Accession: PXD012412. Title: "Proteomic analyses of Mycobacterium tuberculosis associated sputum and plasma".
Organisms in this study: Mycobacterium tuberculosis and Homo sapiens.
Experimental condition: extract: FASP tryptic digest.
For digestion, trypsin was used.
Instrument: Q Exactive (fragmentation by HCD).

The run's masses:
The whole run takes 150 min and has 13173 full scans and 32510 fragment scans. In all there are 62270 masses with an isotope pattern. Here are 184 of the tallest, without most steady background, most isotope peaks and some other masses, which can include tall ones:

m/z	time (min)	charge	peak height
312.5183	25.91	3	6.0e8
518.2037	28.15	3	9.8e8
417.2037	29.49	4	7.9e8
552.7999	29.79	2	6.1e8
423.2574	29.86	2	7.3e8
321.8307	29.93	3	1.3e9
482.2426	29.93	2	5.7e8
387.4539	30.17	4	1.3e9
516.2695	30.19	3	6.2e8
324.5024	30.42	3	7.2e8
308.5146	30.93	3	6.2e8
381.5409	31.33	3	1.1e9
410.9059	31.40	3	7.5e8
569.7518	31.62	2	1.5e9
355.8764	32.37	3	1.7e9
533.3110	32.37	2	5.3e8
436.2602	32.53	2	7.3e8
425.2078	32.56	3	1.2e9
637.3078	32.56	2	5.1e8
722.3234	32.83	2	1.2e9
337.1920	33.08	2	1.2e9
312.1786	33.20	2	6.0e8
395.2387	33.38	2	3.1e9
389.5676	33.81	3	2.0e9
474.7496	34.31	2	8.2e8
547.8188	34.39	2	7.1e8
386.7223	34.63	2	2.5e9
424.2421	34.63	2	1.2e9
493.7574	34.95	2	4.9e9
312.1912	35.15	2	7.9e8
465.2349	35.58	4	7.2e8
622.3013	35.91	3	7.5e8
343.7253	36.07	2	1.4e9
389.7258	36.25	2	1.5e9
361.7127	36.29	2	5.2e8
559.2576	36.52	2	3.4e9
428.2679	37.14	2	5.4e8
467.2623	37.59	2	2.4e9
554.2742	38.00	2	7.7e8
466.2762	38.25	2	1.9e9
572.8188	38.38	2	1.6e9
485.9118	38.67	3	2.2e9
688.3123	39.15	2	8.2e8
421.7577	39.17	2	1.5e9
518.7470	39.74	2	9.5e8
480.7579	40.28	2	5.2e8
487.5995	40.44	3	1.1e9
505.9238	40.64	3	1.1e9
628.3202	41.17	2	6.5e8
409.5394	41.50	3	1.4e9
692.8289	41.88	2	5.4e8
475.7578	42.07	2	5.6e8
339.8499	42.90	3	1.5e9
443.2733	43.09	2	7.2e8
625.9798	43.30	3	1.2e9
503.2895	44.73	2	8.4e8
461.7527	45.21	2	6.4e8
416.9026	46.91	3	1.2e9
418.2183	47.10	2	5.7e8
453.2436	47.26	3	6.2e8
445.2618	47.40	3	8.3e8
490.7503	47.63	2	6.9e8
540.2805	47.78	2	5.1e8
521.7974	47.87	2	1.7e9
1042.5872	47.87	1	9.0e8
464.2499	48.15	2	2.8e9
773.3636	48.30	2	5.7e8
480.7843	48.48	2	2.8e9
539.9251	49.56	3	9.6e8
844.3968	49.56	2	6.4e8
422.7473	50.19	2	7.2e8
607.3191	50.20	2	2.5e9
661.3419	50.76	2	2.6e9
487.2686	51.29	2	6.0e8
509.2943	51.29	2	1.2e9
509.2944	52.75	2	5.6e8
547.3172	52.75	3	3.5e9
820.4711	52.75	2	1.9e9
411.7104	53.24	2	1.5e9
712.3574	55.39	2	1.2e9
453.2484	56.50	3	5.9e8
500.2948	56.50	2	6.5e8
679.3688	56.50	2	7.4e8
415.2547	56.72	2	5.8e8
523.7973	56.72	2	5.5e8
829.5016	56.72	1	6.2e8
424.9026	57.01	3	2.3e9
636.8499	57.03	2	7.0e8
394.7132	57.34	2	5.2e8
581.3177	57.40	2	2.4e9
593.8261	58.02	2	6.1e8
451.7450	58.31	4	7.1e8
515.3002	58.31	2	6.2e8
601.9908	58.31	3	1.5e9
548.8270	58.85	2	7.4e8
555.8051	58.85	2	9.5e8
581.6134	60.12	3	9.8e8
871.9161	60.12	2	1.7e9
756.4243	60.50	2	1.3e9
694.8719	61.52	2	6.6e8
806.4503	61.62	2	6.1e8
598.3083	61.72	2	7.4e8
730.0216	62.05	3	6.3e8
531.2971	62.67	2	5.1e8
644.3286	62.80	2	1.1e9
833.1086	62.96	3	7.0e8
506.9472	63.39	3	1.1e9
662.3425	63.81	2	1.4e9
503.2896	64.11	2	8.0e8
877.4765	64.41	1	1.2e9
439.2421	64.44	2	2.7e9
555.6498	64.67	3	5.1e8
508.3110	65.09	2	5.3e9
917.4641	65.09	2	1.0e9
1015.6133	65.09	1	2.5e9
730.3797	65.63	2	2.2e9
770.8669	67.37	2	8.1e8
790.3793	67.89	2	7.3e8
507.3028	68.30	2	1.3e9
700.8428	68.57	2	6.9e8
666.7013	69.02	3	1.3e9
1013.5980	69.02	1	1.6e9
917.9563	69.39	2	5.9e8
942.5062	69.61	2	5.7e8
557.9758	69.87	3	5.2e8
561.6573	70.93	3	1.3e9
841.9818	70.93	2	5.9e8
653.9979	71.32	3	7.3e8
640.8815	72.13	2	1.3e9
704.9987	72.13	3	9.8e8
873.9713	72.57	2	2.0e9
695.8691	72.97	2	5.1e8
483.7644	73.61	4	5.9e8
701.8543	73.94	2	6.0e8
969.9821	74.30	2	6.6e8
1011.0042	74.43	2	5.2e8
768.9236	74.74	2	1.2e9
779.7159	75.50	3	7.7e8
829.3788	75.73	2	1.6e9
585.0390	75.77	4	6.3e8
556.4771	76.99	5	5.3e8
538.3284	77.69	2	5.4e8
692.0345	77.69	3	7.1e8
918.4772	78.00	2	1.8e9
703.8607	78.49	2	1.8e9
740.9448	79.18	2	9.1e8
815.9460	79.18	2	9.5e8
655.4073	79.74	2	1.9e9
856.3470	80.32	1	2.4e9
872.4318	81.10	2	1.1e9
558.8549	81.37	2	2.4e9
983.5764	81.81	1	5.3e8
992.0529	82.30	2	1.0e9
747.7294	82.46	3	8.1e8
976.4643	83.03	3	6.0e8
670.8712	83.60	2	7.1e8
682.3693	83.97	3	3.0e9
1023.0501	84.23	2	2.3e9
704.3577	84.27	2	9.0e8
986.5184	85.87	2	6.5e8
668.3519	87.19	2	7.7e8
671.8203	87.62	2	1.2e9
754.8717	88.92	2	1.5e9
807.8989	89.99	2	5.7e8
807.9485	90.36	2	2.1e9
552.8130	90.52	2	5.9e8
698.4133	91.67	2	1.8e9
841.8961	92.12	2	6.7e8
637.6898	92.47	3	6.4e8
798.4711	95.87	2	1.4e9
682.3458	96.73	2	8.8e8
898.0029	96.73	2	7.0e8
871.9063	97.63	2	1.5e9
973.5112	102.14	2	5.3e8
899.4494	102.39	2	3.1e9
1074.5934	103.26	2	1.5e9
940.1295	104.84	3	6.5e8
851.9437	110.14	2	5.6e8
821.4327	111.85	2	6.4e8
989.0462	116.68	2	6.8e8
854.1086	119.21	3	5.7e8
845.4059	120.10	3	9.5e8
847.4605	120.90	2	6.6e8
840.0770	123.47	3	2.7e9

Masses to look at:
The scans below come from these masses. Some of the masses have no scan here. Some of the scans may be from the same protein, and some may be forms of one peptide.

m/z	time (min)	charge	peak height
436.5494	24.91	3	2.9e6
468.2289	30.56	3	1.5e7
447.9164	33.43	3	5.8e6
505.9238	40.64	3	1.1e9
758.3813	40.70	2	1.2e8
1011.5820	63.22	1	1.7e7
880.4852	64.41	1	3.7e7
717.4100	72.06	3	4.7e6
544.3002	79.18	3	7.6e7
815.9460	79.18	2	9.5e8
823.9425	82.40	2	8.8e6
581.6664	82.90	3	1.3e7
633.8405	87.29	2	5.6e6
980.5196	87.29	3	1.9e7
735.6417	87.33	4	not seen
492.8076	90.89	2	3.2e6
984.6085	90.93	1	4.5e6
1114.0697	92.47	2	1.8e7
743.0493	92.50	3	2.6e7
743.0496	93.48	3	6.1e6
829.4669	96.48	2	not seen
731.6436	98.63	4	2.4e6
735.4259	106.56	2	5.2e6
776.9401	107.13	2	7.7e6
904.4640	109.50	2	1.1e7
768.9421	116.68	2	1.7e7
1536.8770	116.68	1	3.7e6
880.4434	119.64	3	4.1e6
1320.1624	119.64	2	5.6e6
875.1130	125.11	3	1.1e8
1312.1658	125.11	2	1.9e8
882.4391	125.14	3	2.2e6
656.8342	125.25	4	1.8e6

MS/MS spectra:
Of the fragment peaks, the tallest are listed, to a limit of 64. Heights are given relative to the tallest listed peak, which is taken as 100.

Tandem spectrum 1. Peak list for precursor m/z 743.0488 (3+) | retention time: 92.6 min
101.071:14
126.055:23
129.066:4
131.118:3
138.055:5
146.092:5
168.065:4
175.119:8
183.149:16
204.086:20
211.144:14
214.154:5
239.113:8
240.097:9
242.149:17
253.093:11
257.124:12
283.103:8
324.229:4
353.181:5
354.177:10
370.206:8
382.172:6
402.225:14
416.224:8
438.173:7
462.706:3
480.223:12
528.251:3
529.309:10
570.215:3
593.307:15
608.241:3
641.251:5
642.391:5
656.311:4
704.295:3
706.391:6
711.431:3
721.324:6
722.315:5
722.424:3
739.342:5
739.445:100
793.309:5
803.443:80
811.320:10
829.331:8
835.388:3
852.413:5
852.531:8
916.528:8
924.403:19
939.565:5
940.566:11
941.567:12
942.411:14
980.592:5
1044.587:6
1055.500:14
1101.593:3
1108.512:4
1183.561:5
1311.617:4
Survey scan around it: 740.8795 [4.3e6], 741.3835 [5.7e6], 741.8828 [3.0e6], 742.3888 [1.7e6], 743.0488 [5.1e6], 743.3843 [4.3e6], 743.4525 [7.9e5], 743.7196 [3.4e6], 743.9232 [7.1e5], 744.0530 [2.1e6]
What it could be:
1. DHN[HexNAc]ATSILQQLPLLSAM[Oxidation]R: 85%
Ion assignments:
y7-CH4SO 739.445
y7 803.443
b7-H2O 924.403
y5 593.307
imm Q 101.071
y7²⁺ 402.225
b7 942.411
b8 1055.500
y4 480.223
b2 253.093
b6-H2O 811.320
y5-CH4SO 529.309
y8-CH4SO 852.531
y4-CH4SO 416.224
internal LQQ 370.206
y8 916.528
y1 175.119
b6 829.331
y9 1044.587
y6 706.391
y9-CH4SO 980.592
y6-CH4SO 642.391
b4 641.251
b9 1183.561
b10²⁺ 656.311
internal LPL 324.229
b10 1311.617
b8²⁺ 528.251
b7-H2O²⁺ 462.706
b3 570.215

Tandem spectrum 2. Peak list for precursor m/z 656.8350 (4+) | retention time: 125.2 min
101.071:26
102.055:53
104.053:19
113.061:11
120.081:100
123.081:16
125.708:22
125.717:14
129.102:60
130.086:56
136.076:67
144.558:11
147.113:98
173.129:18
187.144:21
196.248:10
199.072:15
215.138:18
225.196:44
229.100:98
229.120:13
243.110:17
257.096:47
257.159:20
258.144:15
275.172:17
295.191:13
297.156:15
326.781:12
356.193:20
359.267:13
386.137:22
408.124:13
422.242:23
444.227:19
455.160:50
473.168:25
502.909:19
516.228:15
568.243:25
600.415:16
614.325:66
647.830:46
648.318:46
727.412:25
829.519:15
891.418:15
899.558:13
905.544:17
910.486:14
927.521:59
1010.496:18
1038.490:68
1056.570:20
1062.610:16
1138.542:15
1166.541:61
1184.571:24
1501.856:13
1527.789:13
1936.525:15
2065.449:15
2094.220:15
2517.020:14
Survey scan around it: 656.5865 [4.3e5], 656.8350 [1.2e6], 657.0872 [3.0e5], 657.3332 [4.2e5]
What it could be:
1. NQLC[Carbamidomethyl]PVIEASFNGMYADLLQLVK at M+1: 65%
2. NQLC[Carbamidomethyl]PVIEASFN[Deamidated]GMYADLLQLVK: 25%
Ion assignments under the best match:
imm F 120.081
y1 147.113
imm Y 136.076
y1-H2O 129.102
y1-NH3 130.086
imm E 102.055
imm Q 101.071
b3 356.193
imm M 104.053
b2 243.110
y5 600.415
y9 1062.610
b4 516.228
y3 359.267
y8 899.558

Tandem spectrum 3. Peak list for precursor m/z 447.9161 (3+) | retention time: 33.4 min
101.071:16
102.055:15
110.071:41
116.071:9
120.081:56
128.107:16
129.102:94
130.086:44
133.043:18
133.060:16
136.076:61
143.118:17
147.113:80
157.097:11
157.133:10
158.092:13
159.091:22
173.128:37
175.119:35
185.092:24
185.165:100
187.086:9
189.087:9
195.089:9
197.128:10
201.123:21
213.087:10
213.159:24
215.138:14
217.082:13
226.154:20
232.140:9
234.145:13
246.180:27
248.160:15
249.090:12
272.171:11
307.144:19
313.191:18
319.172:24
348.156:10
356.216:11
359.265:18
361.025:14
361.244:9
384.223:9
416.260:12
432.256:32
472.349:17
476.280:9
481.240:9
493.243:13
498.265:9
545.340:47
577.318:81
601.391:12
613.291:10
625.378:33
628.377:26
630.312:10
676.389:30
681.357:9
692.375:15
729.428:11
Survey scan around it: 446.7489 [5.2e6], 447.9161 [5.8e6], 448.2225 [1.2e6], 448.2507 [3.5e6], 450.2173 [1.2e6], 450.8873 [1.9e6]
What it could be:
1. KPSANDQELLVK: 99%
Ion assignments:
y1-H2O 129.102
y1 147.113
y1-NH3 130.086
y2 246.180
b2 226.154
y3 359.265
b3 313.191
y4 472.349
imm Q 101.071
imm E 102.055
y5 601.391
b3²⁺ 157.097
b6 613.291
b4 384.223
b5 498.265
b5-NH3 481.240

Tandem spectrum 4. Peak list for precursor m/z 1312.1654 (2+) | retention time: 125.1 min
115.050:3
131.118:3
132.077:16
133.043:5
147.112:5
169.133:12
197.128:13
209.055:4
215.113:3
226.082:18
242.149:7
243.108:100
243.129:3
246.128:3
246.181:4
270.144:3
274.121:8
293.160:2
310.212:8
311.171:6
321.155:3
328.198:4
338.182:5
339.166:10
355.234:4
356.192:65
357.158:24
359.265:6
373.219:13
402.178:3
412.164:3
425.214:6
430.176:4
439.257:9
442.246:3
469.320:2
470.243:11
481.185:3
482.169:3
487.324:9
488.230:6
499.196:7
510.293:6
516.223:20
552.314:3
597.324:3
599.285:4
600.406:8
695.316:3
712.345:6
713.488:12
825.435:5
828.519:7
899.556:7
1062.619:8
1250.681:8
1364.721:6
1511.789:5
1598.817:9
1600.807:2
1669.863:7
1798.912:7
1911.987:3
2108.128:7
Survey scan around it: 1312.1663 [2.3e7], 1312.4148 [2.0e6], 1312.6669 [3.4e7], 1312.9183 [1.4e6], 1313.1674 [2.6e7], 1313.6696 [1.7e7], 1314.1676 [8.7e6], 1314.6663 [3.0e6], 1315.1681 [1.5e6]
What it could be:
1. NQLC[Carbamidomethyl]PVIEASFNGMYADLLQLVK: 99%
Ion assignments:
b2 243.108
b3 356.192
internal C[Carbamidomethyl]PV 357.158
b4 516.223
b2-NH3 226.082
internal PV 197.128
y6 713.488
internal PV-CO 169.133
internal LC[Carbamidomethyl]PV 470.243
b3-NH3 339.166
y4 487.324
y14 1598.817
internal PVIE 439.257
y11 1250.681
y5 600.406
internal LC[Carbamidomethyl] 274.121
y9 1062.619
internal PVI 310.212
y16 1798.912
y15 1669.863
y7 828.519
y8 899.556
b4-NH3 499.196
internal QL 242.149
y12 1364.721
y3 359.265
internal PVIEA 510.293
a4 488.230
b6 712.345
y13 1511.789
y1 147.112
b7 825.435
imm C(cam) 133.043
b3-H2O 338.182
y2 246.181
a3 328.198
internal LLQ 355.234
y17 1911.987
b6-NH3 695.316
a2 215.113
internal QLC[Carbamidomethyl] 402.178
internal PVIEAS 597.324
internal LC[Carbamidomethyl]-CO 246.128

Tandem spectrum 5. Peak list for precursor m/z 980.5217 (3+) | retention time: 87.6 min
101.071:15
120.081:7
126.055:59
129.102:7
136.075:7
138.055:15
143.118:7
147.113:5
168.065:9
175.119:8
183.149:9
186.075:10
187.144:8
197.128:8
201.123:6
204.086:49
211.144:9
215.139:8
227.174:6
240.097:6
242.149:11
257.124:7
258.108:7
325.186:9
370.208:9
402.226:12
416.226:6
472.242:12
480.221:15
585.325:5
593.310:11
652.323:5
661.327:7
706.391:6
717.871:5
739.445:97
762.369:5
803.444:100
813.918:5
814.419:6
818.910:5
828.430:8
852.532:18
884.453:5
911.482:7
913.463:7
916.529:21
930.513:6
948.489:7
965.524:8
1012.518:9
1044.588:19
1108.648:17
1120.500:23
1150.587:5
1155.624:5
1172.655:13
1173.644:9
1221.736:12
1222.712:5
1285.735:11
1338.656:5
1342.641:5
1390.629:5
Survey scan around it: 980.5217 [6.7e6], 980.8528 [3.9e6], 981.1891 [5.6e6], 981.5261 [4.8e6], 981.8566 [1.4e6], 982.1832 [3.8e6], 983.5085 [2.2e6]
What it could be:
1. LTQELKDHNATS[HexNAc]ILQQLPLLSAM[Oxidation]R: 40%
2. LTQELKDHNAT[HexNAc]SILQQLPLLSAM[Oxidation]R: 30%
3. LTQELKDHN[HexNAc]ATSILQQLPLLSAM[Oxidation]R: 15%
Ion assignments under the best match:
y7 803.444
y7-CH4SO 739.445
y8 916.529
y9 1044.588
y8-CH4SO 852.532
y10-CH4SO 1108.648
imm Q 101.071
y4 480.221
y10 1172.655
y7²⁺ 402.226
y11-CH4SO 1221.736
b4 472.242
y5 593.310
y11 1285.735
b3-H2O 325.186
internal LQQ 370.208
b16²⁺ 1012.518
b2-H2O 197.128
b2 215.139
y1 175.119
a2 187.144
b15²⁺ 948.489
y4-CH4SO 416.226
y6 706.391
b13-H2O²⁺ 818.910
b10 1150.587
b14²⁺ 884.453
b12-H2O²⁺ 762.369
y10-NH3 1155.624
b5 585.325

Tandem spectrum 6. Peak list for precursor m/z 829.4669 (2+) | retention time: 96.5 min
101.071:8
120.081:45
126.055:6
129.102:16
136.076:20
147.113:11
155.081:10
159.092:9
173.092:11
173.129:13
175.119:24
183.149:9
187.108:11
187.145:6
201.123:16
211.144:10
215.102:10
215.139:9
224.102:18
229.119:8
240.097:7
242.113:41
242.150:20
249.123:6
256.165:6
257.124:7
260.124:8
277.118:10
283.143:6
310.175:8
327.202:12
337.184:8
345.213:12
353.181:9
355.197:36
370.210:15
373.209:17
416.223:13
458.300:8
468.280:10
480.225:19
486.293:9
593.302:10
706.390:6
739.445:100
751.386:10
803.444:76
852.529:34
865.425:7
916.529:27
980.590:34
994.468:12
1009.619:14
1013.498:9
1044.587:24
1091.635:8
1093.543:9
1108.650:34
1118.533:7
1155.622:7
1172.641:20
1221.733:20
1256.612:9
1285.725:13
Compared with scan 1, the neutral mass is about 569.21 Da lighter. Shared peaks include scan 1's y1, y4, y5, y6, y7, y8 and y9. Shifted by that mass: that scan's b6 to 260.124 (b3 here), b7 to 373.209 (b4 here), b8 to 486.293 (b5 here).
What it could be:
1. ATSILQQLPLLSAM[Oxidation]R: 99%
Ion assignments:
y7-CH4SO 739.445
y7 803.444
b3-H2O 242.113
b4-H2O 355.197
y9-CH4SO 980.590
y8-CH4SO 852.529
y10-CH4SO 1108.650
y8 916.529
y1 175.119
y9 1044.587
y10 1172.641
y11-CH4SO 1221.733
y4 480.225
b4 373.209
internal LQQ 370.210
y4-CH4SO 416.223
y11 1285.725
a4 345.213
b2 173.092
b2-H2O 155.081
y5 593.302
b5-H2O 468.280
b5 486.293
a5 458.300
b3 260.124
imm Q 101.071
y10-NH3 1155.622
y6 706.390

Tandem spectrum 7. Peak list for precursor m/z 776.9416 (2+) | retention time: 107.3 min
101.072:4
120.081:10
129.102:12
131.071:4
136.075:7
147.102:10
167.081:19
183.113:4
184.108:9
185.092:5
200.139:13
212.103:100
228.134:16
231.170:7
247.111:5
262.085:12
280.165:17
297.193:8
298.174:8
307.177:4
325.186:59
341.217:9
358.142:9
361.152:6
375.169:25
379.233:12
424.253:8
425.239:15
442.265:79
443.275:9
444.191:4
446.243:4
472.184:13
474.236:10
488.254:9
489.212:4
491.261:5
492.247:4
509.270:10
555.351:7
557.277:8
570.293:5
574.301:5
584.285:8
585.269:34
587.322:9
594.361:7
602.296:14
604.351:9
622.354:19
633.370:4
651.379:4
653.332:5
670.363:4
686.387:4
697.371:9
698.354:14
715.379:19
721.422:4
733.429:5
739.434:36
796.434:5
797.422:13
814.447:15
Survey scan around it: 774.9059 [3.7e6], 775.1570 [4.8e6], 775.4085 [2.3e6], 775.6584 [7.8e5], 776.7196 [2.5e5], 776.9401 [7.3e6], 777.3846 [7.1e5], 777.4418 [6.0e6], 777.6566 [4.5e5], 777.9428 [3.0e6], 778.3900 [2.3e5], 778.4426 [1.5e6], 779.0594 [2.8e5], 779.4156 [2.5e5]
What it could be:
1. QVM[Oxidation]NLLVPSLPNLV: 99%
Ion assignments:
internal PN 212.103
y4 442.265
internal LPN 325.186
y7 739.434
b5-NH3 585.269
b3 375.169
b6 715.379
internal PSLPNL 622.354
internal PS-H2O 167.081
internal PSL-H2O 280.165
b2 228.134
y4-NH3 425.239
b7 814.447
b5 602.296
b6-NH3 698.354
b7-NH3 797.422
b4-NH3 472.184
a2 200.139
internal M[Oxidation]N 262.085
internal VM[Oxidation]NL 474.236
internal PSLPN 509.270
internal PN-CO 184.108
b3-NH3 358.142
internal NLL 341.217
internal M[Oxidation]NLL 488.254
b6-H2O 697.371
internal PSL 298.174
y4-H2O 424.253
b5-H2O 584.285
y5 555.351
y2 231.170
internal VM[Oxidation]N 361.152
b7-H2O 796.434
a5 574.301
internal PS 185.092
internal VM[Oxidation] 247.111
b6-CH4SO 651.379
y7-H2O 721.422
b4 489.212
a1 101.072

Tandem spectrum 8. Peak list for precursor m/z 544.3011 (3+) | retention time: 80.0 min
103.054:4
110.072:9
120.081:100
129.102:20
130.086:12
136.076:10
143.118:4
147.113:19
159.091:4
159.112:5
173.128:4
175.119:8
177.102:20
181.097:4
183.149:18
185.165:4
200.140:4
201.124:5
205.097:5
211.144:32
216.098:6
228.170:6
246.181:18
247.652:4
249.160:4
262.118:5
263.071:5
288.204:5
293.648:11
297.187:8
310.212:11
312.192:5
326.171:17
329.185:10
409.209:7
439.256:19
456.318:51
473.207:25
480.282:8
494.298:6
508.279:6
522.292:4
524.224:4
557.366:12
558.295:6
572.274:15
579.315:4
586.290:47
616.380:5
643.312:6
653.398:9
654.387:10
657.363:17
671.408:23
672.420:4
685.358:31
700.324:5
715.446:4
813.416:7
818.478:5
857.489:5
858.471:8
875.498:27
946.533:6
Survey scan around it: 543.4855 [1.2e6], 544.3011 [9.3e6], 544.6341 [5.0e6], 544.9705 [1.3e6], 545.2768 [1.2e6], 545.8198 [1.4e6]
What it could be:
1. IPLDM[Oxidation]VAGFNTPLVK: 99%
Ion assignments:
imm F 120.081
y4 456.318
b5 586.290
b2 211.144
b6 685.358
y8 875.498
internal PLDM[Oxidation] 473.207
y6 671.408
internal GF-CO 177.102
y1-H2O 129.102
b4 439.256
y1 147.113
a2 183.149
y2 246.181
internal PLD 326.171
a6 657.363
internal PLDM[Oxidation]V 572.274
y5 557.366
y1-NH3 130.086
internal PLV 310.212
y6-NH3 654.387
y6-H2O 653.398
y8-NH3 858.471
b8 813.416
internal NT 216.098
a5 558.295
y2-H2O 228.170
internal PLDM[Oxidation]VA 643.312
y9 946.533
internal GF 205.097
y8-H2O 857.489
internal DM[Oxidation] 263.071
internal TPL 312.192
y7 818.478
internal FN 262.118
b5-CH4SO 522.292

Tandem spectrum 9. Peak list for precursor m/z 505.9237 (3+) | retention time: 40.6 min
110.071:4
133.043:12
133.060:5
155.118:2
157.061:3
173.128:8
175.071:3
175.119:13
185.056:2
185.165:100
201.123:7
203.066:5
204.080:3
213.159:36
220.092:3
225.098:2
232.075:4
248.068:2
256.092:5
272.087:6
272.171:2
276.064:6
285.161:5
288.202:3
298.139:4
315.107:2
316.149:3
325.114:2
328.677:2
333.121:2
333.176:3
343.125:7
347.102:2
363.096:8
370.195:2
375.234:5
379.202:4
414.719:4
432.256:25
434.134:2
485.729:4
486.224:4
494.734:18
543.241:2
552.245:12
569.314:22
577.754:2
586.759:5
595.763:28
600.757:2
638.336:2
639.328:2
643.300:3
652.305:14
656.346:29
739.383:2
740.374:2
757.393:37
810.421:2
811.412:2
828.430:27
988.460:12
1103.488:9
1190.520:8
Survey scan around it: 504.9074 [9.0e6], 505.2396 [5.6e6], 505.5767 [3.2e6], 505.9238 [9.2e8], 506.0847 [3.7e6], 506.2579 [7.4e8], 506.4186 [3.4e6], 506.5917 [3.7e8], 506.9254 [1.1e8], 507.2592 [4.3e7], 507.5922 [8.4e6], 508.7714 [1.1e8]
What it could be:
1. LVLSDC[Carbamidomethyl]ATSHGSLR: 99%
Ion assignments:
a2 185.165
y7 757.393
b2 213.159
y6 656.346
y11²⁺ 595.763
y8 828.430
y4 432.256
y5 569.314
y9²⁺ 494.734
y12²⁺ 652.305
y1 175.119
y10²⁺ 552.245
imm C(cam) 133.043
y9 988.460
y10 1103.488
internal LS-CO 173.128
y11 1190.520
internal SDC[Carbamidomethyl] 363.096
internal LS 201.123
internal DC[Carbamidomethyl] 276.064
y11-H2O²⁺ 586.759
y5²⁺ 285.161
internal SD 203.066
y3 375.234
internal C[Carbamidomethyl]A 232.075
imm H 110.071
y7²⁺ 379.202
y9-NH3²⁺ 486.224
internal LSD-H2O 298.139
y8²⁺ 414.719
y9-H2O²⁺ 485.729
internal C[Carbamidomethyl]A-CO 204.080
internal LSD 316.149
y12-H2O²⁺ 643.300
y2 288.202
internal SD-CO 175.071
y7-H2O 739.383
y6²⁺ 328.677
internal SD-H2O 185.056
internal SDC[Carbamidomethyl]A 434.134
internal C[Carbamidomethyl]AT 333.121
internal DC[Carbamidomethyl]A 347.102
y8-H2O 810.421
y10-H2O²⁺ 543.241
y6-H2O 638.336
y7-NH3 740.374
y7-H2O²⁺ 370.195
internal DC[Carbamidomethyl]-CO 248.068
internal SH 225.098

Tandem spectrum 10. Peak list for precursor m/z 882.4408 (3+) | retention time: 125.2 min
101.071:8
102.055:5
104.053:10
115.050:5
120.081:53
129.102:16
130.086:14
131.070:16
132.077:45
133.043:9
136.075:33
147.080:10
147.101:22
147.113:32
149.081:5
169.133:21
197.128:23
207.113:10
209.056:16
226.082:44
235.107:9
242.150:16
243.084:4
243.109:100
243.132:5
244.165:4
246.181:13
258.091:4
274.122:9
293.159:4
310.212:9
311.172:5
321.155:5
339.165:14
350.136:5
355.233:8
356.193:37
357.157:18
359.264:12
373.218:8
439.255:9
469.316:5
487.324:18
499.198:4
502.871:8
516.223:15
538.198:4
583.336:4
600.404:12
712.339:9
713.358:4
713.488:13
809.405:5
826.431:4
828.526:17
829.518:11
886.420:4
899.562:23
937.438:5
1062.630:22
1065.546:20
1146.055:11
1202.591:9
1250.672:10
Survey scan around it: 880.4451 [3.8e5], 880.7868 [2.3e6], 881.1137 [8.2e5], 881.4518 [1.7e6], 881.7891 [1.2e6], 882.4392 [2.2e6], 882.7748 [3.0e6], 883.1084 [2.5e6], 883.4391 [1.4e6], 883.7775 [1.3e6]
Against scan 4, the neutral mass is about 21.98 Da heavier. The peaks in common include that scan's y3, y4, y5, y6, y7, y8, y9 and y11.
What it could be:
1. NQLC[Carbamidomethyl]PVIEASFNGMYADLLQLVK, carrying a sodium ion in place of a proton (+21.982 Da) at an undetermined site: 90%
Ion assignments:
b2 243.109
imm F 120.081
b2-NH3 226.082
b3 356.193
imm Y 136.075
y1 147.113
y8 899.562
internal PV 197.128
y9 1062.630
internal PV-CO 169.133
y19²⁺ 1065.546
internal C[Carbamidomethyl]PV 357.157
y4 487.324
y7 828.526
y1-H2O 129.102
internal QL 242.150
b4 516.223
y1-NH3 130.086
b3-NH3 339.165
y2 246.181
y6 713.488
y3 359.264
y5 600.404
imm M 104.053
y11 1250.672
internal SF-CO 207.113
b6 712.339
internal LC[Carbamidomethyl] 274.122
internal PVI 310.212
internal SF 235.107
imm C(cam) 133.043
imm Q 101.071
internal LLQ 355.233
y4-H2O 469.316
internal YAD 350.136
y15-H2O²⁺ 826.431
internal C[Carbamidomethyl]P 258.091
b4-NH3 499.198
y4²⁺ 244.165

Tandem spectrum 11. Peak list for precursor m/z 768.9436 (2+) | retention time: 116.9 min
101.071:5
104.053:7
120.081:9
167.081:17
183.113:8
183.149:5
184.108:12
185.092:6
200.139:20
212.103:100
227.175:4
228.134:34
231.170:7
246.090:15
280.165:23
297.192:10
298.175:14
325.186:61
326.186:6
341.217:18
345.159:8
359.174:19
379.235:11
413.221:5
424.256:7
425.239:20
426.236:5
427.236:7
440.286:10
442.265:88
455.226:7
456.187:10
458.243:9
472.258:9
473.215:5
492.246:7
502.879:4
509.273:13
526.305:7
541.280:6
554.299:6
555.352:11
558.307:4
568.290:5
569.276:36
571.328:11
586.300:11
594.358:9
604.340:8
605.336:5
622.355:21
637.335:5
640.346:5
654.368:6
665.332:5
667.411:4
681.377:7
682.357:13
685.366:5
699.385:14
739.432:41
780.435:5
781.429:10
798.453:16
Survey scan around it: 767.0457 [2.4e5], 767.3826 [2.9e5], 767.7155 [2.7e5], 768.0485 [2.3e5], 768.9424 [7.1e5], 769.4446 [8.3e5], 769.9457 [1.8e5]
Compared with scan 7, this peptide measures about 16.00 Da lighter. Recurring here: that scan's b2, y2, y4, y5 and y7. Shifted by that mass: scan 7's b3 to 359.174, b4 to 473.215, b5 to 586.300, b6 to 699.385, b7 to 798.453.
What it could be:
1. QVMNLLVPSLPNLV: 99%
Ion assignments:
internal PN 212.103
y4 442.265
internal LPN 325.186
y7 739.432
b5-NH3 569.276
b2 228.134
internal PSL-H2O 280.165
internal PSLPNL 622.355
a2 200.139
y4-NH3 425.239
b3 359.174
internal NLL 341.217
internal PS-H2O 167.081
b7 798.453
internal MN 246.090
internal PSL 298.175
b6 699.385
b6-NH3 682.357
internal PSLPN 509.273
internal PN-CO 184.108
y5 555.352
b5 586.300
b7-NH3 781.429
b4-NH3 456.187
internal NLLV 440.286
internal VMNL 458.243
internal MNLL 472.258
internal VMN 345.159
y4-H2O 424.256
imm M 104.053
y2 231.170
b6-H2O 681.377
internal PS 185.092
b4 473.215
a1 101.071
b7-H2O 780.435
b5-H2O 568.290
a5 558.307
internal LL 227.175

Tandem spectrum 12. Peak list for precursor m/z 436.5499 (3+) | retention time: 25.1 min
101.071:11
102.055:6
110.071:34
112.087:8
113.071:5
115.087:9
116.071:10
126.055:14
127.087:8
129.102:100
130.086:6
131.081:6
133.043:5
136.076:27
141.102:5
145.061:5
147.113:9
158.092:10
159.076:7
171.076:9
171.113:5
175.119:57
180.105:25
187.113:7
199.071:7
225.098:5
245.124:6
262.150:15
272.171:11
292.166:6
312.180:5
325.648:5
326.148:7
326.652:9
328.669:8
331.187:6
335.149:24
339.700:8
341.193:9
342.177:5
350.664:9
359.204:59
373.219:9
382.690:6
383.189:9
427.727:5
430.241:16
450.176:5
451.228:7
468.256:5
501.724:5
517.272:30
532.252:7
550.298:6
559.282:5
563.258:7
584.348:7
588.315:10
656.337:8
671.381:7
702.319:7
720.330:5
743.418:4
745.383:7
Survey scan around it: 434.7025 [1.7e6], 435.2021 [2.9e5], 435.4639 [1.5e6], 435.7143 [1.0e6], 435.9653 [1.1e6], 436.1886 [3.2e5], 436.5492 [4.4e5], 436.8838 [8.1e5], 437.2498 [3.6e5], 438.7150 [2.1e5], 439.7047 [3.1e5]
What it could be:
1. IRM[Oxidation]DTSASGPTR: 99%
Ion assignments:
y1 175.119
y5 517.272
y4 430.241
y1-NH3 158.092
y6 588.315
y3 373.219
b6-CH4SO 656.337
b2-NH3²⁺ 127.087
imm R-NH3 112.087
y3²⁺ 187.113
b6-H2O 702.319
b4 532.252
b6 720.330
b4-CH4SO 468.256

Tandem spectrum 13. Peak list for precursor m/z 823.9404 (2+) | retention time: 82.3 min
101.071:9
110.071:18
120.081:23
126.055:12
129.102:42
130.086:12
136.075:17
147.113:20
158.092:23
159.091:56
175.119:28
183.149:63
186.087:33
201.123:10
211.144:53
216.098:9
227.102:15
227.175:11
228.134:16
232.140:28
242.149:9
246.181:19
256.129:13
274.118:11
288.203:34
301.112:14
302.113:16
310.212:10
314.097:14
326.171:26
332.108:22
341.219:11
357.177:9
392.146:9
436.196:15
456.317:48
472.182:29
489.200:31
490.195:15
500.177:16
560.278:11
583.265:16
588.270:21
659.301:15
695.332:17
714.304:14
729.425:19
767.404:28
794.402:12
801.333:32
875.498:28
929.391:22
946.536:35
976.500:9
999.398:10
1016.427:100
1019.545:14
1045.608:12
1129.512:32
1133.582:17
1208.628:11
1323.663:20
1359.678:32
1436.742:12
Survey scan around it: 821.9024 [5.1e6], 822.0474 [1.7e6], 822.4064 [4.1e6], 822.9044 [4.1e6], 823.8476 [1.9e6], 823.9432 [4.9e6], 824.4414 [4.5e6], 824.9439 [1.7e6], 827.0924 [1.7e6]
Against scan 8, the neutral mass is about 15.98 Da heavier. Shared peaks include scan 8's b2, y1, y2, y4, y8 and y9.
What it could be:
1. IPLDM[Dioxidation]VAGFNTPLVK: 90%
Ion assignments:
a2 183.149
b2 211.144
y4 456.317
y1-H2O 129.102
y9 946.536
internal PLDM[Dioxidation] 489.200
y8 875.498
y14²⁺ 767.404
internal PLD 326.171
imm F 120.081
internal PLDM[Dioxidation]V 588.270
y1 147.113
y12 1323.663
y2 246.181
internal VAG 228.134
y13 1436.742
y10 1045.608
y1-NH3 130.086
y11 1208.628
internal PLV 310.212
internal LDM[Dioxidation] 392.146

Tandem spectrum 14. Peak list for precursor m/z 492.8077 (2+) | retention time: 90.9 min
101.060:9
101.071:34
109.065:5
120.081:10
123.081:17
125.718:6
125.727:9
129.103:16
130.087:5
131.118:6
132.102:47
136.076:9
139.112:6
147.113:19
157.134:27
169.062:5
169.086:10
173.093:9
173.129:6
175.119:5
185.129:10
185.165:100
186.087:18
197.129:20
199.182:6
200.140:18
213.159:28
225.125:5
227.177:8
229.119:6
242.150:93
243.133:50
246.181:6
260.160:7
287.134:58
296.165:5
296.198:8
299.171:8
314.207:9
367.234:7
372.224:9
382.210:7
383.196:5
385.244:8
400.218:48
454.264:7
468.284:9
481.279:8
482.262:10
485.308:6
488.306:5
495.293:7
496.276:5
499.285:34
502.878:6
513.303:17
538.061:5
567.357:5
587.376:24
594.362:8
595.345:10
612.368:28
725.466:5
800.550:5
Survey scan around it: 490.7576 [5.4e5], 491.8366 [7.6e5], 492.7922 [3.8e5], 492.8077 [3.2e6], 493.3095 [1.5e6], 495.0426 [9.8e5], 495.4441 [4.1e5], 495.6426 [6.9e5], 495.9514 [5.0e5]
What it could be:
1. VITANILQL: 99%
Ion assignments:
a2 185.165
y2-H2O 242.150
internal TAN 287.134
y2-NH3 243.133
internal ITAN 400.218
y1 132.102
imm Q 101.071
b5 499.285
b2 213.159
b6 612.368
b6-NH3 595.345
b5-NH3 482.262
b3 314.207
b5-H2O 481.279
b3-H2O 296.198
b6-H2O 594.362
internal ANI 299.171
b4 385.244
y2 260.160
b4-H2O 367.234

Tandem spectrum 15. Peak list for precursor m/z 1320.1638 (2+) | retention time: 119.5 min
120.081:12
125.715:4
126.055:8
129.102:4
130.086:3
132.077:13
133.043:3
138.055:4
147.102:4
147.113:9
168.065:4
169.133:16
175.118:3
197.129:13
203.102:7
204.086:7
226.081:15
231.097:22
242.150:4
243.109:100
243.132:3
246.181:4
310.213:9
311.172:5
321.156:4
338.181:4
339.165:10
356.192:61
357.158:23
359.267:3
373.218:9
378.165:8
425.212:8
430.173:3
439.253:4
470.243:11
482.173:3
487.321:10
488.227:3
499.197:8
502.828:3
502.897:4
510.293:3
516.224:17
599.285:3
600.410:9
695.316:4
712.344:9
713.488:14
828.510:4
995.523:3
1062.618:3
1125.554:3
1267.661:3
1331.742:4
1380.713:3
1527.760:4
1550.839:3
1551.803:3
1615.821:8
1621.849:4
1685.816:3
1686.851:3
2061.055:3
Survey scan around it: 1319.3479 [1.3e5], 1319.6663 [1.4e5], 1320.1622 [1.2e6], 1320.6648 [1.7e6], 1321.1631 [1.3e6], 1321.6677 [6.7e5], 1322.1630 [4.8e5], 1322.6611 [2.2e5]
Relative to scan 4, this peptide measures about 16.00 Da heavier. The peaks in common include that scan's y1, y2, y3, y4, y5, y6, y7 and y9. Moved by the same mass: scan 4's y12 to 1380.713, y13 to 1527.760.
What it could be:
1. NQLC[Carbamidomethyl]PVIEASFNGM[Oxidation]YADLLQLVK: 99%
Ion assignments:
b2 243.109
b3 356.192
internal C[Carbamidomethyl]PV 357.158
b4 516.224
internal PV-CO 169.133
b2-NH3 226.081
y6 713.488
internal PV 197.129
imm F 120.081
internal LC[Carbamidomethyl]PV 470.243
b3-NH3 339.165
y4 487.321
b6 712.344
y5 600.410
internal PVI 310.213
y1 147.113
b4-NH3 499.197
y1-H2O 129.102
internal QL 242.150
b6-NH3 695.316
y15-CH4SO 1621.849
internal PVIE 439.253
y2 246.181
b3-H2O 338.181
y7 828.510
y13 1527.760
internal NGM[Oxidation]Y 482.173
y12 1380.713
internal PVIEA 510.293
imm C(cam) 133.043
y1-NH3 130.086
y9 1062.618
a4 488.227
y3 359.267
internal IE 243.132

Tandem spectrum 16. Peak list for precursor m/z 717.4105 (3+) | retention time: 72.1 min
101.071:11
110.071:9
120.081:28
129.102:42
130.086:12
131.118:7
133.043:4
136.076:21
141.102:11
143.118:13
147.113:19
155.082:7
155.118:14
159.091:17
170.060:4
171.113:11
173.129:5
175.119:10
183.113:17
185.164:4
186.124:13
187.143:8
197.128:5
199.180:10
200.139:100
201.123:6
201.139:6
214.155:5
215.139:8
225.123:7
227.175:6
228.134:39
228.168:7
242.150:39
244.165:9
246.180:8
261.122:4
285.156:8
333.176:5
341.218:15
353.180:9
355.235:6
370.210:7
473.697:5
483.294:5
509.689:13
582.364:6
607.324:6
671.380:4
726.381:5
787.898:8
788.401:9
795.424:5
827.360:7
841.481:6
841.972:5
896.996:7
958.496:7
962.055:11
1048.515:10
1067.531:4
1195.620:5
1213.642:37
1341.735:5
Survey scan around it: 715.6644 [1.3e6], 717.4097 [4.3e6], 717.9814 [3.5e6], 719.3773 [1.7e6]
What it could be:
1. NILQLQVKPSANDQELLVK: 90%
Ion assignments:
a2 200.139
y1-H2O 129.102
b2 228.134
y11 1213.642
y1 147.113
b3 341.218
y1-NH3 130.086
y17²⁺ 962.055
imm Q 101.071
y2 246.180
internal QLQ 370.210
y2-H2O 228.168
y16-NH3²⁺ 896.996
y15²⁺ 841.481
y11²⁺ 607.324
b5 582.364
internal ILQ 355.235
y12 1341.735
internal LQLQ 483.294
y11-H2O 1195.620

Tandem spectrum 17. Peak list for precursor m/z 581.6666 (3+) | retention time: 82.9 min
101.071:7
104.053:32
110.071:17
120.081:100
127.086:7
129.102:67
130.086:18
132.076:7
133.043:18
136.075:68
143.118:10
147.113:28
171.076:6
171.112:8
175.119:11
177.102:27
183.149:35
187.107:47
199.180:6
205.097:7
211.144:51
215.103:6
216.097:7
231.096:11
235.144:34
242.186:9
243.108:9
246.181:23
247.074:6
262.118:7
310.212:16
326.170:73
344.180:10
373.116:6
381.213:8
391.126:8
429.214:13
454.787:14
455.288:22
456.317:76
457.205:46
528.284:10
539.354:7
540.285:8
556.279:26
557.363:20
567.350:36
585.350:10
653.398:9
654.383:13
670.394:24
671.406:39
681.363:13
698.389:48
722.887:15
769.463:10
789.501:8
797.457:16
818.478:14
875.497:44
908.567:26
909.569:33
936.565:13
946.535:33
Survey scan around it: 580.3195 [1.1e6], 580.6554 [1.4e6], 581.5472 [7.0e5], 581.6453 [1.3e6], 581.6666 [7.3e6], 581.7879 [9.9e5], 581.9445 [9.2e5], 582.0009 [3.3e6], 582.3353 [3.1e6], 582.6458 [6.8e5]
Compared with scan 13, the neutral mass is about 96.11 Da heavier. Recurring here: scan 13's y1, y2, y4, y8 and y9.
What it could be:
1. KIPLDMVAGFNTPLVK: 99%
Ion assignments:
imm F 120.081
y4 456.317
internal PLD 326.170
y1-H2O 129.102
internal IP 211.144
b6 698.389
y8 875.497
y6 671.406
b5 567.350
internal IP-CO 183.149
y9 946.535
imm M 104.053
y1 147.113
internal GF-CO 177.102
internal PLDMV 556.279
a6 670.394
y2 246.181
y5 557.363
y1-NH3 130.086
internal PLV 310.212
b7 797.457
y7 818.478
y6-NH3 654.383
b6-NH3 681.363
b10-NH3²⁺ 528.284
internal VA-CO 143.118
a7 769.463
b2 242.186
y6-H2O 653.398
internal VA 171.112
internal NT 216.097
internal GF 205.097
y5-H2O 539.354
internal FN 262.118
internal DM 247.074

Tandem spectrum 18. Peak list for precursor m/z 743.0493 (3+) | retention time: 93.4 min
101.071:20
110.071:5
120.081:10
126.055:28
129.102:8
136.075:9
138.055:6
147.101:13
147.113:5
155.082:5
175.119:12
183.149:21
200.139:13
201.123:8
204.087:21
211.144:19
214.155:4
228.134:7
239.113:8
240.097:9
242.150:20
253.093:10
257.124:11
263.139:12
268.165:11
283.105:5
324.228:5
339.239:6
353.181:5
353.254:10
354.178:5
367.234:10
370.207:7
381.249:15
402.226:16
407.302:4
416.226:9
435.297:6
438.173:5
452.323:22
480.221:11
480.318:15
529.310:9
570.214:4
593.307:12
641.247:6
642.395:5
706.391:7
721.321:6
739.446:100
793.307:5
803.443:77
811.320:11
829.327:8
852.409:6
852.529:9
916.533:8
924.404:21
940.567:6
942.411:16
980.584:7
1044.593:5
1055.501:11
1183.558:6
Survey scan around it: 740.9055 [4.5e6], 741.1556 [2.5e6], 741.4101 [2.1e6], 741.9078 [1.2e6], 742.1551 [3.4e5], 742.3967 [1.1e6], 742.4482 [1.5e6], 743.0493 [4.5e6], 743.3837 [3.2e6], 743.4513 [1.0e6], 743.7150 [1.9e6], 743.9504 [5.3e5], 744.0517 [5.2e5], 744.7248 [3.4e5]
The same precursor as scan 1. The peaks in common include scan 1's y1, y4, y5, y6, y7, y7²⁺, y8 and y9.
What it could be:
1. DHN[HexNAc]ATSILQQLPLLSAM[Oxidation]R: 85%
Ion assignments:
y7-CH4SO 739.446
y7 803.443
b7-H2O 924.404
imm Q 101.071
b7 942.411
y7²⁺ 402.226
y5 593.307
y1 175.119
y4 480.221
b6-H2O 811.320
b8 1055.501
b2 253.093
y8-CH4SO 852.529
y5-CH4SO 529.310
y4-CH4SO 416.226
b6 829.327
y8 916.533
y6 706.391
internal LQQ 370.207
y9-CH4SO 980.584
b9 1183.558
b4 641.247
internal LPL 324.228
y9 1044.593
imm H 110.071
y6-CH4SO 642.395
b3 570.214

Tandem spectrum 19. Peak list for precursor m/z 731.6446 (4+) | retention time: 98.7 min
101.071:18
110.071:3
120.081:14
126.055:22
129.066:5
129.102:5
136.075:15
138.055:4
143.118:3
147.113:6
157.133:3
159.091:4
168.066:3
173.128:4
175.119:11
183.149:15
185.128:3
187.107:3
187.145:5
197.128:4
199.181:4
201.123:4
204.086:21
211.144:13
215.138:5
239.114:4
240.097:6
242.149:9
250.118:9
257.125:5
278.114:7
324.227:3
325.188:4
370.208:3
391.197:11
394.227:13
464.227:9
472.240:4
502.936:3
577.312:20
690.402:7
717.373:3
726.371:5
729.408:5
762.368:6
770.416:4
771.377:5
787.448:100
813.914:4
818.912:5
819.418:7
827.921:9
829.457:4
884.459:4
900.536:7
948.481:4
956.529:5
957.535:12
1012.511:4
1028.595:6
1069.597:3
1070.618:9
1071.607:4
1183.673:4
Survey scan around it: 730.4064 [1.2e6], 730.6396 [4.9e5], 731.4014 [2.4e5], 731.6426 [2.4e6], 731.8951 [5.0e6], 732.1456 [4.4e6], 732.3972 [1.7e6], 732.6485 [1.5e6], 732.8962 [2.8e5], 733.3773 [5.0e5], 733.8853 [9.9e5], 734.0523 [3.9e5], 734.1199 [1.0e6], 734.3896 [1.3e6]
What it could be:
1. LTQELKDHN[HexNAc]ATSILQQLPLLSAMR: 60%
2. LTQELKDHNATS[HexNAc]ILQQLPLLSAMR: 15%
3. LTQELKDHNAT[HexNAc]SILQQLPLLSAMR: 10%
Ion assignments under the best match:
y7 787.448
y5 577.312
imm Q 101.071
internal LP-CO 183.149
internal LP 211.144
y7²⁺ 394.227
y1 175.119
b13²⁺ 827.921
y4 464.227
internal LQ 242.149
y6 690.402
y8 900.536
b13-H2O²⁺ M+1 819.418
b12-H2O²⁺ 762.368
y9 1028.595
b13-H2O²⁺ 818.912
internal QQ 257.125
a2 187.145
b12²⁺ 771.377
b2 215.138
b16²⁺ 1012.511
y7-NH3 770.416
b2-H2O 197.128
b4 472.240
internal SI-CO 173.128
internal SI 201.123
b3-H2O 325.188
b14²⁺ 884.459
b15²⁺ 948.481
internal LQQ 370.208
internal LPL 324.227
imm H 110.071

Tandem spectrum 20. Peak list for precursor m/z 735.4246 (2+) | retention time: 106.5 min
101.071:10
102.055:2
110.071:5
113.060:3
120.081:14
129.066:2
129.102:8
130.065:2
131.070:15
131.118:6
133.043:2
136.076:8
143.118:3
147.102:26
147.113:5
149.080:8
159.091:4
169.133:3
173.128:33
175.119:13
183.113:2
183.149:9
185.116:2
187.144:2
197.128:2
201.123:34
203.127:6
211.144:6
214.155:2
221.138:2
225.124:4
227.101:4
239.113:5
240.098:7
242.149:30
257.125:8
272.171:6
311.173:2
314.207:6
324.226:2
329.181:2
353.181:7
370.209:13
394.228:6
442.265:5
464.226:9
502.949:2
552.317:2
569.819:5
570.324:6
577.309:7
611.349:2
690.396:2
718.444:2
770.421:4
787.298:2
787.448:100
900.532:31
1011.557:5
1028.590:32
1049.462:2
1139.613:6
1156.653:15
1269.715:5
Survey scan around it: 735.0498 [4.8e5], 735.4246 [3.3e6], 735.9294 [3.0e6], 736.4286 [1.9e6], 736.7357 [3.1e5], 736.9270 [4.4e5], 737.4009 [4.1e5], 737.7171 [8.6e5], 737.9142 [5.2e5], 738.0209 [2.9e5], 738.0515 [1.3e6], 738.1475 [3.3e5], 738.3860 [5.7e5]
What it could be:
1. SILQQLPLLSAMR: 99%
Ion assignments:
y7 787.448
b2 201.123
a2 173.128
y9 1028.590
y8 900.532
internal LQ 242.149
y10 1156.653
internal LQQ 370.209
y1 175.119
imm Q 101.071
y4 464.226
internal LP-CO 183.149
internal QQ 257.125
y5 577.309
b5 570.324
internal LP 211.144
b3 314.207
y7²⁺ 394.228
y10-NH3 1139.613
y9-NH3 1011.557
b4 442.265
y10-H2O²⁺ 569.819
y7-NH3 770.421
b5-H2O 552.317
y6 690.396
internal LQ-CO 214.155
b2-H2O 183.113
internal LPL 324.226

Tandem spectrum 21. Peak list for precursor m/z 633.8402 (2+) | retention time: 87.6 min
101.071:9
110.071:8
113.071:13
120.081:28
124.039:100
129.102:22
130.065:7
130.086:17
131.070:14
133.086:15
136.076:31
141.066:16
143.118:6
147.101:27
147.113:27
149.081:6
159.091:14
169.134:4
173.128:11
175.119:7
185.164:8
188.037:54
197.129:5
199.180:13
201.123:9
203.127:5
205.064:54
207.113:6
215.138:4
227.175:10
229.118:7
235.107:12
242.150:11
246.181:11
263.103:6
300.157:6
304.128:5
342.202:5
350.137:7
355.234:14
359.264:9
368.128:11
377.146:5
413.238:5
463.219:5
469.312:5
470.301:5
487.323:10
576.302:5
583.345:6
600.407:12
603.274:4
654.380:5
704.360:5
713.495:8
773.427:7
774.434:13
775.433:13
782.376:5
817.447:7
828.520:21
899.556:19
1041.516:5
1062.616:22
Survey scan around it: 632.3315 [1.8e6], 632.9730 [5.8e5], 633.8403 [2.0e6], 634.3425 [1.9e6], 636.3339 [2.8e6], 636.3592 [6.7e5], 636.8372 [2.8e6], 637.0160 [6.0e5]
Against scan 15, this peptide measures about 1372.65 Da lighter. The peaks in common include scan 15's y1, y2, y3, y4, y5, y6, y7 and y9.
What it could be:
1. GM[Oxidation]YADLLQLVK: 99%
Ion assignments:
b2 205.064
imm Y 136.076
y1 147.113
y9 1062.616
y1-H2O 129.102
y7 828.520
y8 899.556
y1-NH3 130.086
b2-CH4SO 141.066
internal LLQ 355.234
y5 600.407
y2 246.181
b3 368.128
y4 487.323
y3 359.264
imm Q 101.071
y6 713.495
internal YAD 350.137
internal ADL 300.157
internal ADLL 413.238
internal DLL 342.202
b3-CH4SO 304.128
internal YADL 463.219
y4-NH3 470.301
y4-H2O 469.312
b6-CH4SO 603.274

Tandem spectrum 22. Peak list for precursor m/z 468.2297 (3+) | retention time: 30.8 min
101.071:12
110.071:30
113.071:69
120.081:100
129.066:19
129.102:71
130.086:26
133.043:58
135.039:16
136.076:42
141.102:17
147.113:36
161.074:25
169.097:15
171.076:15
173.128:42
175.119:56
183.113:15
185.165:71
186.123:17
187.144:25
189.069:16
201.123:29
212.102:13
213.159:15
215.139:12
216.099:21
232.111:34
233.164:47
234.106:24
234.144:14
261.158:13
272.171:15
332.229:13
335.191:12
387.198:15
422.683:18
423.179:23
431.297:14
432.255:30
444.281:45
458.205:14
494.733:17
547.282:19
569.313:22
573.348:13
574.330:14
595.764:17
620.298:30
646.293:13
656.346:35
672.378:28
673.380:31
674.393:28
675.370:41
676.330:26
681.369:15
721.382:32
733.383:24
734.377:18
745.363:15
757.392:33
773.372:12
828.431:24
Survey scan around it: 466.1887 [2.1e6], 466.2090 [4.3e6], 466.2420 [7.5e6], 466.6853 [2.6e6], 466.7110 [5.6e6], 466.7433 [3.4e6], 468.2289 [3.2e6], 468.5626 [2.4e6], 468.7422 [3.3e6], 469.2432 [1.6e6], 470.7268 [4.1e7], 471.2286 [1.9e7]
Compared with scan 9, this peptide measures about 113.08 Da lighter. Shared peaks include that scan's y1, y4, y5, y6, y7, y8, y9²⁺ and y11²⁺.
What it could be:
1. VLSDC[Carbamidomethyl]ATSHGSLR: 99%
Ion assignments:
a2 185.165
imm C(cam) 133.043
y1 175.119
y6 656.346
y7 757.392
imm H 110.071
y4 432.255
y8 828.431
y5 569.313
y11²⁺ 595.764
y9²⁺ 494.733
b2 213.159

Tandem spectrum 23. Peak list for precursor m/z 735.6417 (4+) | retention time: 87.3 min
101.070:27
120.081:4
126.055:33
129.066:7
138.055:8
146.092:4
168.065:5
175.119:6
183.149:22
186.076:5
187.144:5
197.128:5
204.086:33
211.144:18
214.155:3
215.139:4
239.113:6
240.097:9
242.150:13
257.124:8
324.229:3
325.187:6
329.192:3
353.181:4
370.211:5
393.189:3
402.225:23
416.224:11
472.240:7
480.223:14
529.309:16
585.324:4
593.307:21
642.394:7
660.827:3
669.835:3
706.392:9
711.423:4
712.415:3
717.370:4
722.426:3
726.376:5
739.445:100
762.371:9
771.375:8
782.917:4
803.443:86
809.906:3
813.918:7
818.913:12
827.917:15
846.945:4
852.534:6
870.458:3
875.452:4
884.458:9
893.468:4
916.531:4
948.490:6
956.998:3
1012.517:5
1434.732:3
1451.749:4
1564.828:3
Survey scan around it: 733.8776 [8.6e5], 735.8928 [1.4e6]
What it could be: no peptide assigned

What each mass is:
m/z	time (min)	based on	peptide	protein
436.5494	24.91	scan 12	IRM[Oxidation]DTSASGPTR	BPIFB1
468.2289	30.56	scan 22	VLSDC[Carbamidomethyl]ATSHGSLR	BPIFB1
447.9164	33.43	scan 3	KPSANDQELLVK	BPIFB1
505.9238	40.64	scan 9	LVLSDC[Carbamidomethyl]ATSHGSLR	BPIFB1
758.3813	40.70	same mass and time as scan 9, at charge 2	LVLSDC[Carbamidomethyl]ATSHGSLR	BPIFB1
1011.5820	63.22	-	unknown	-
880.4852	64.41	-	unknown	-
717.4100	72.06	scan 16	NILQLQVKPSANDQELLVK	BPIFB1
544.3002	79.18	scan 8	IPLDM[Oxidation]VAGFNTPLVK	BPIFB1
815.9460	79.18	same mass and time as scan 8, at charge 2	IPLDM[Oxidation]VAGFNTPLVK	BPIFB1
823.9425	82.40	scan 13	IPLDM[Dioxidation]VAGFNTPLVK	BPIFB1
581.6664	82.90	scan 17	KIPLDMVAGFNTPLVK	BPIFB1
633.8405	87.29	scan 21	GM[Oxidation]YADLLQLVK	BPIFB1
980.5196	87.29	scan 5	LTQELKDHNATS[HexNAc]ILQQLPLLSAM[Oxidation]R (site uncertain)	BPIFB1
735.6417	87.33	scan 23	unknown	-
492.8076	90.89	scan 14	VITANILQL	BPIFB1
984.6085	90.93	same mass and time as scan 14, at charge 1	VITANILQL	BPIFB1
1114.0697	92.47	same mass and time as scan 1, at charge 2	DHN[HexNAc]ATSILQQLPLLSAM[Oxidation]R	BPIFB1
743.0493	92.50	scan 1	DHN[HexNAc]ATSILQQLPLLSAM[Oxidation]R	BPIFB1
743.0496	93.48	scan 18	DHN[HexNAc]ATSILQQLPLLSAM[Oxidation]R	BPIFB1
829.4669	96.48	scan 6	ATSILQQLPLLSAM[Oxidation]R	BPIFB1
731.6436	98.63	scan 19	LTQELKDHN[HexNAc]ATSILQQLPLLSAMR (site uncertain)	BPIFB1
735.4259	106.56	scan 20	SILQQLPLLSAMR	BPIFB1
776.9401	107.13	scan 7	QVM[Oxidation]NLLVPSLPNLV	BPIFB1
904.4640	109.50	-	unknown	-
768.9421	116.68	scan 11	QVMNLLVPSLPNLV	BPIFB1
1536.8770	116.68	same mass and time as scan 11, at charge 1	QVMNLLVPSLPNLV	BPIFB1
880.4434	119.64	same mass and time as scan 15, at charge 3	NQLC[Carbamidomethyl]PVIEASFNGM[Oxidation]YADLLQLVK	BPIFB1
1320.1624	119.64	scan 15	NQLC[Carbamidomethyl]PVIEASFNGM[Oxidation]YADLLQLVK	BPIFB1
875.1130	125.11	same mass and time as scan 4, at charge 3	NQLC[Carbamidomethyl]PVIEASFNGMYADLLQLVK	BPIFB1
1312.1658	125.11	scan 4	NQLC[Carbamidomethyl]PVIEASFNGMYADLLQLVK	BPIFB1
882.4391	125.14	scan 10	NQLC[Carbamidomethyl]PVIEASFNGMYADLLQLVK and a sodium ion in place of a proton (+21.982 Da), position not fixed by the fragments	BPIFB1
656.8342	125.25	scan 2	NQLC[Carbamidomethyl]PVIEASFNGMYADLLQLVK at M+1 (uncertain)	BPIFB1

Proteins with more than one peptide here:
- Scans 1, 2, 3, 4, 5, 6, 7, 8, 9, 10, 11, 12, 13, 14, 15, 16, 17, 18, 19, 20, 21 and 22: 15 peptides of BPI fold-containing family B member 1 (BPIFB1, Q8TDL5). These scans cover residues 40-63, 89-126, 141-166, 183-196 and 198-220 of its 484 residues.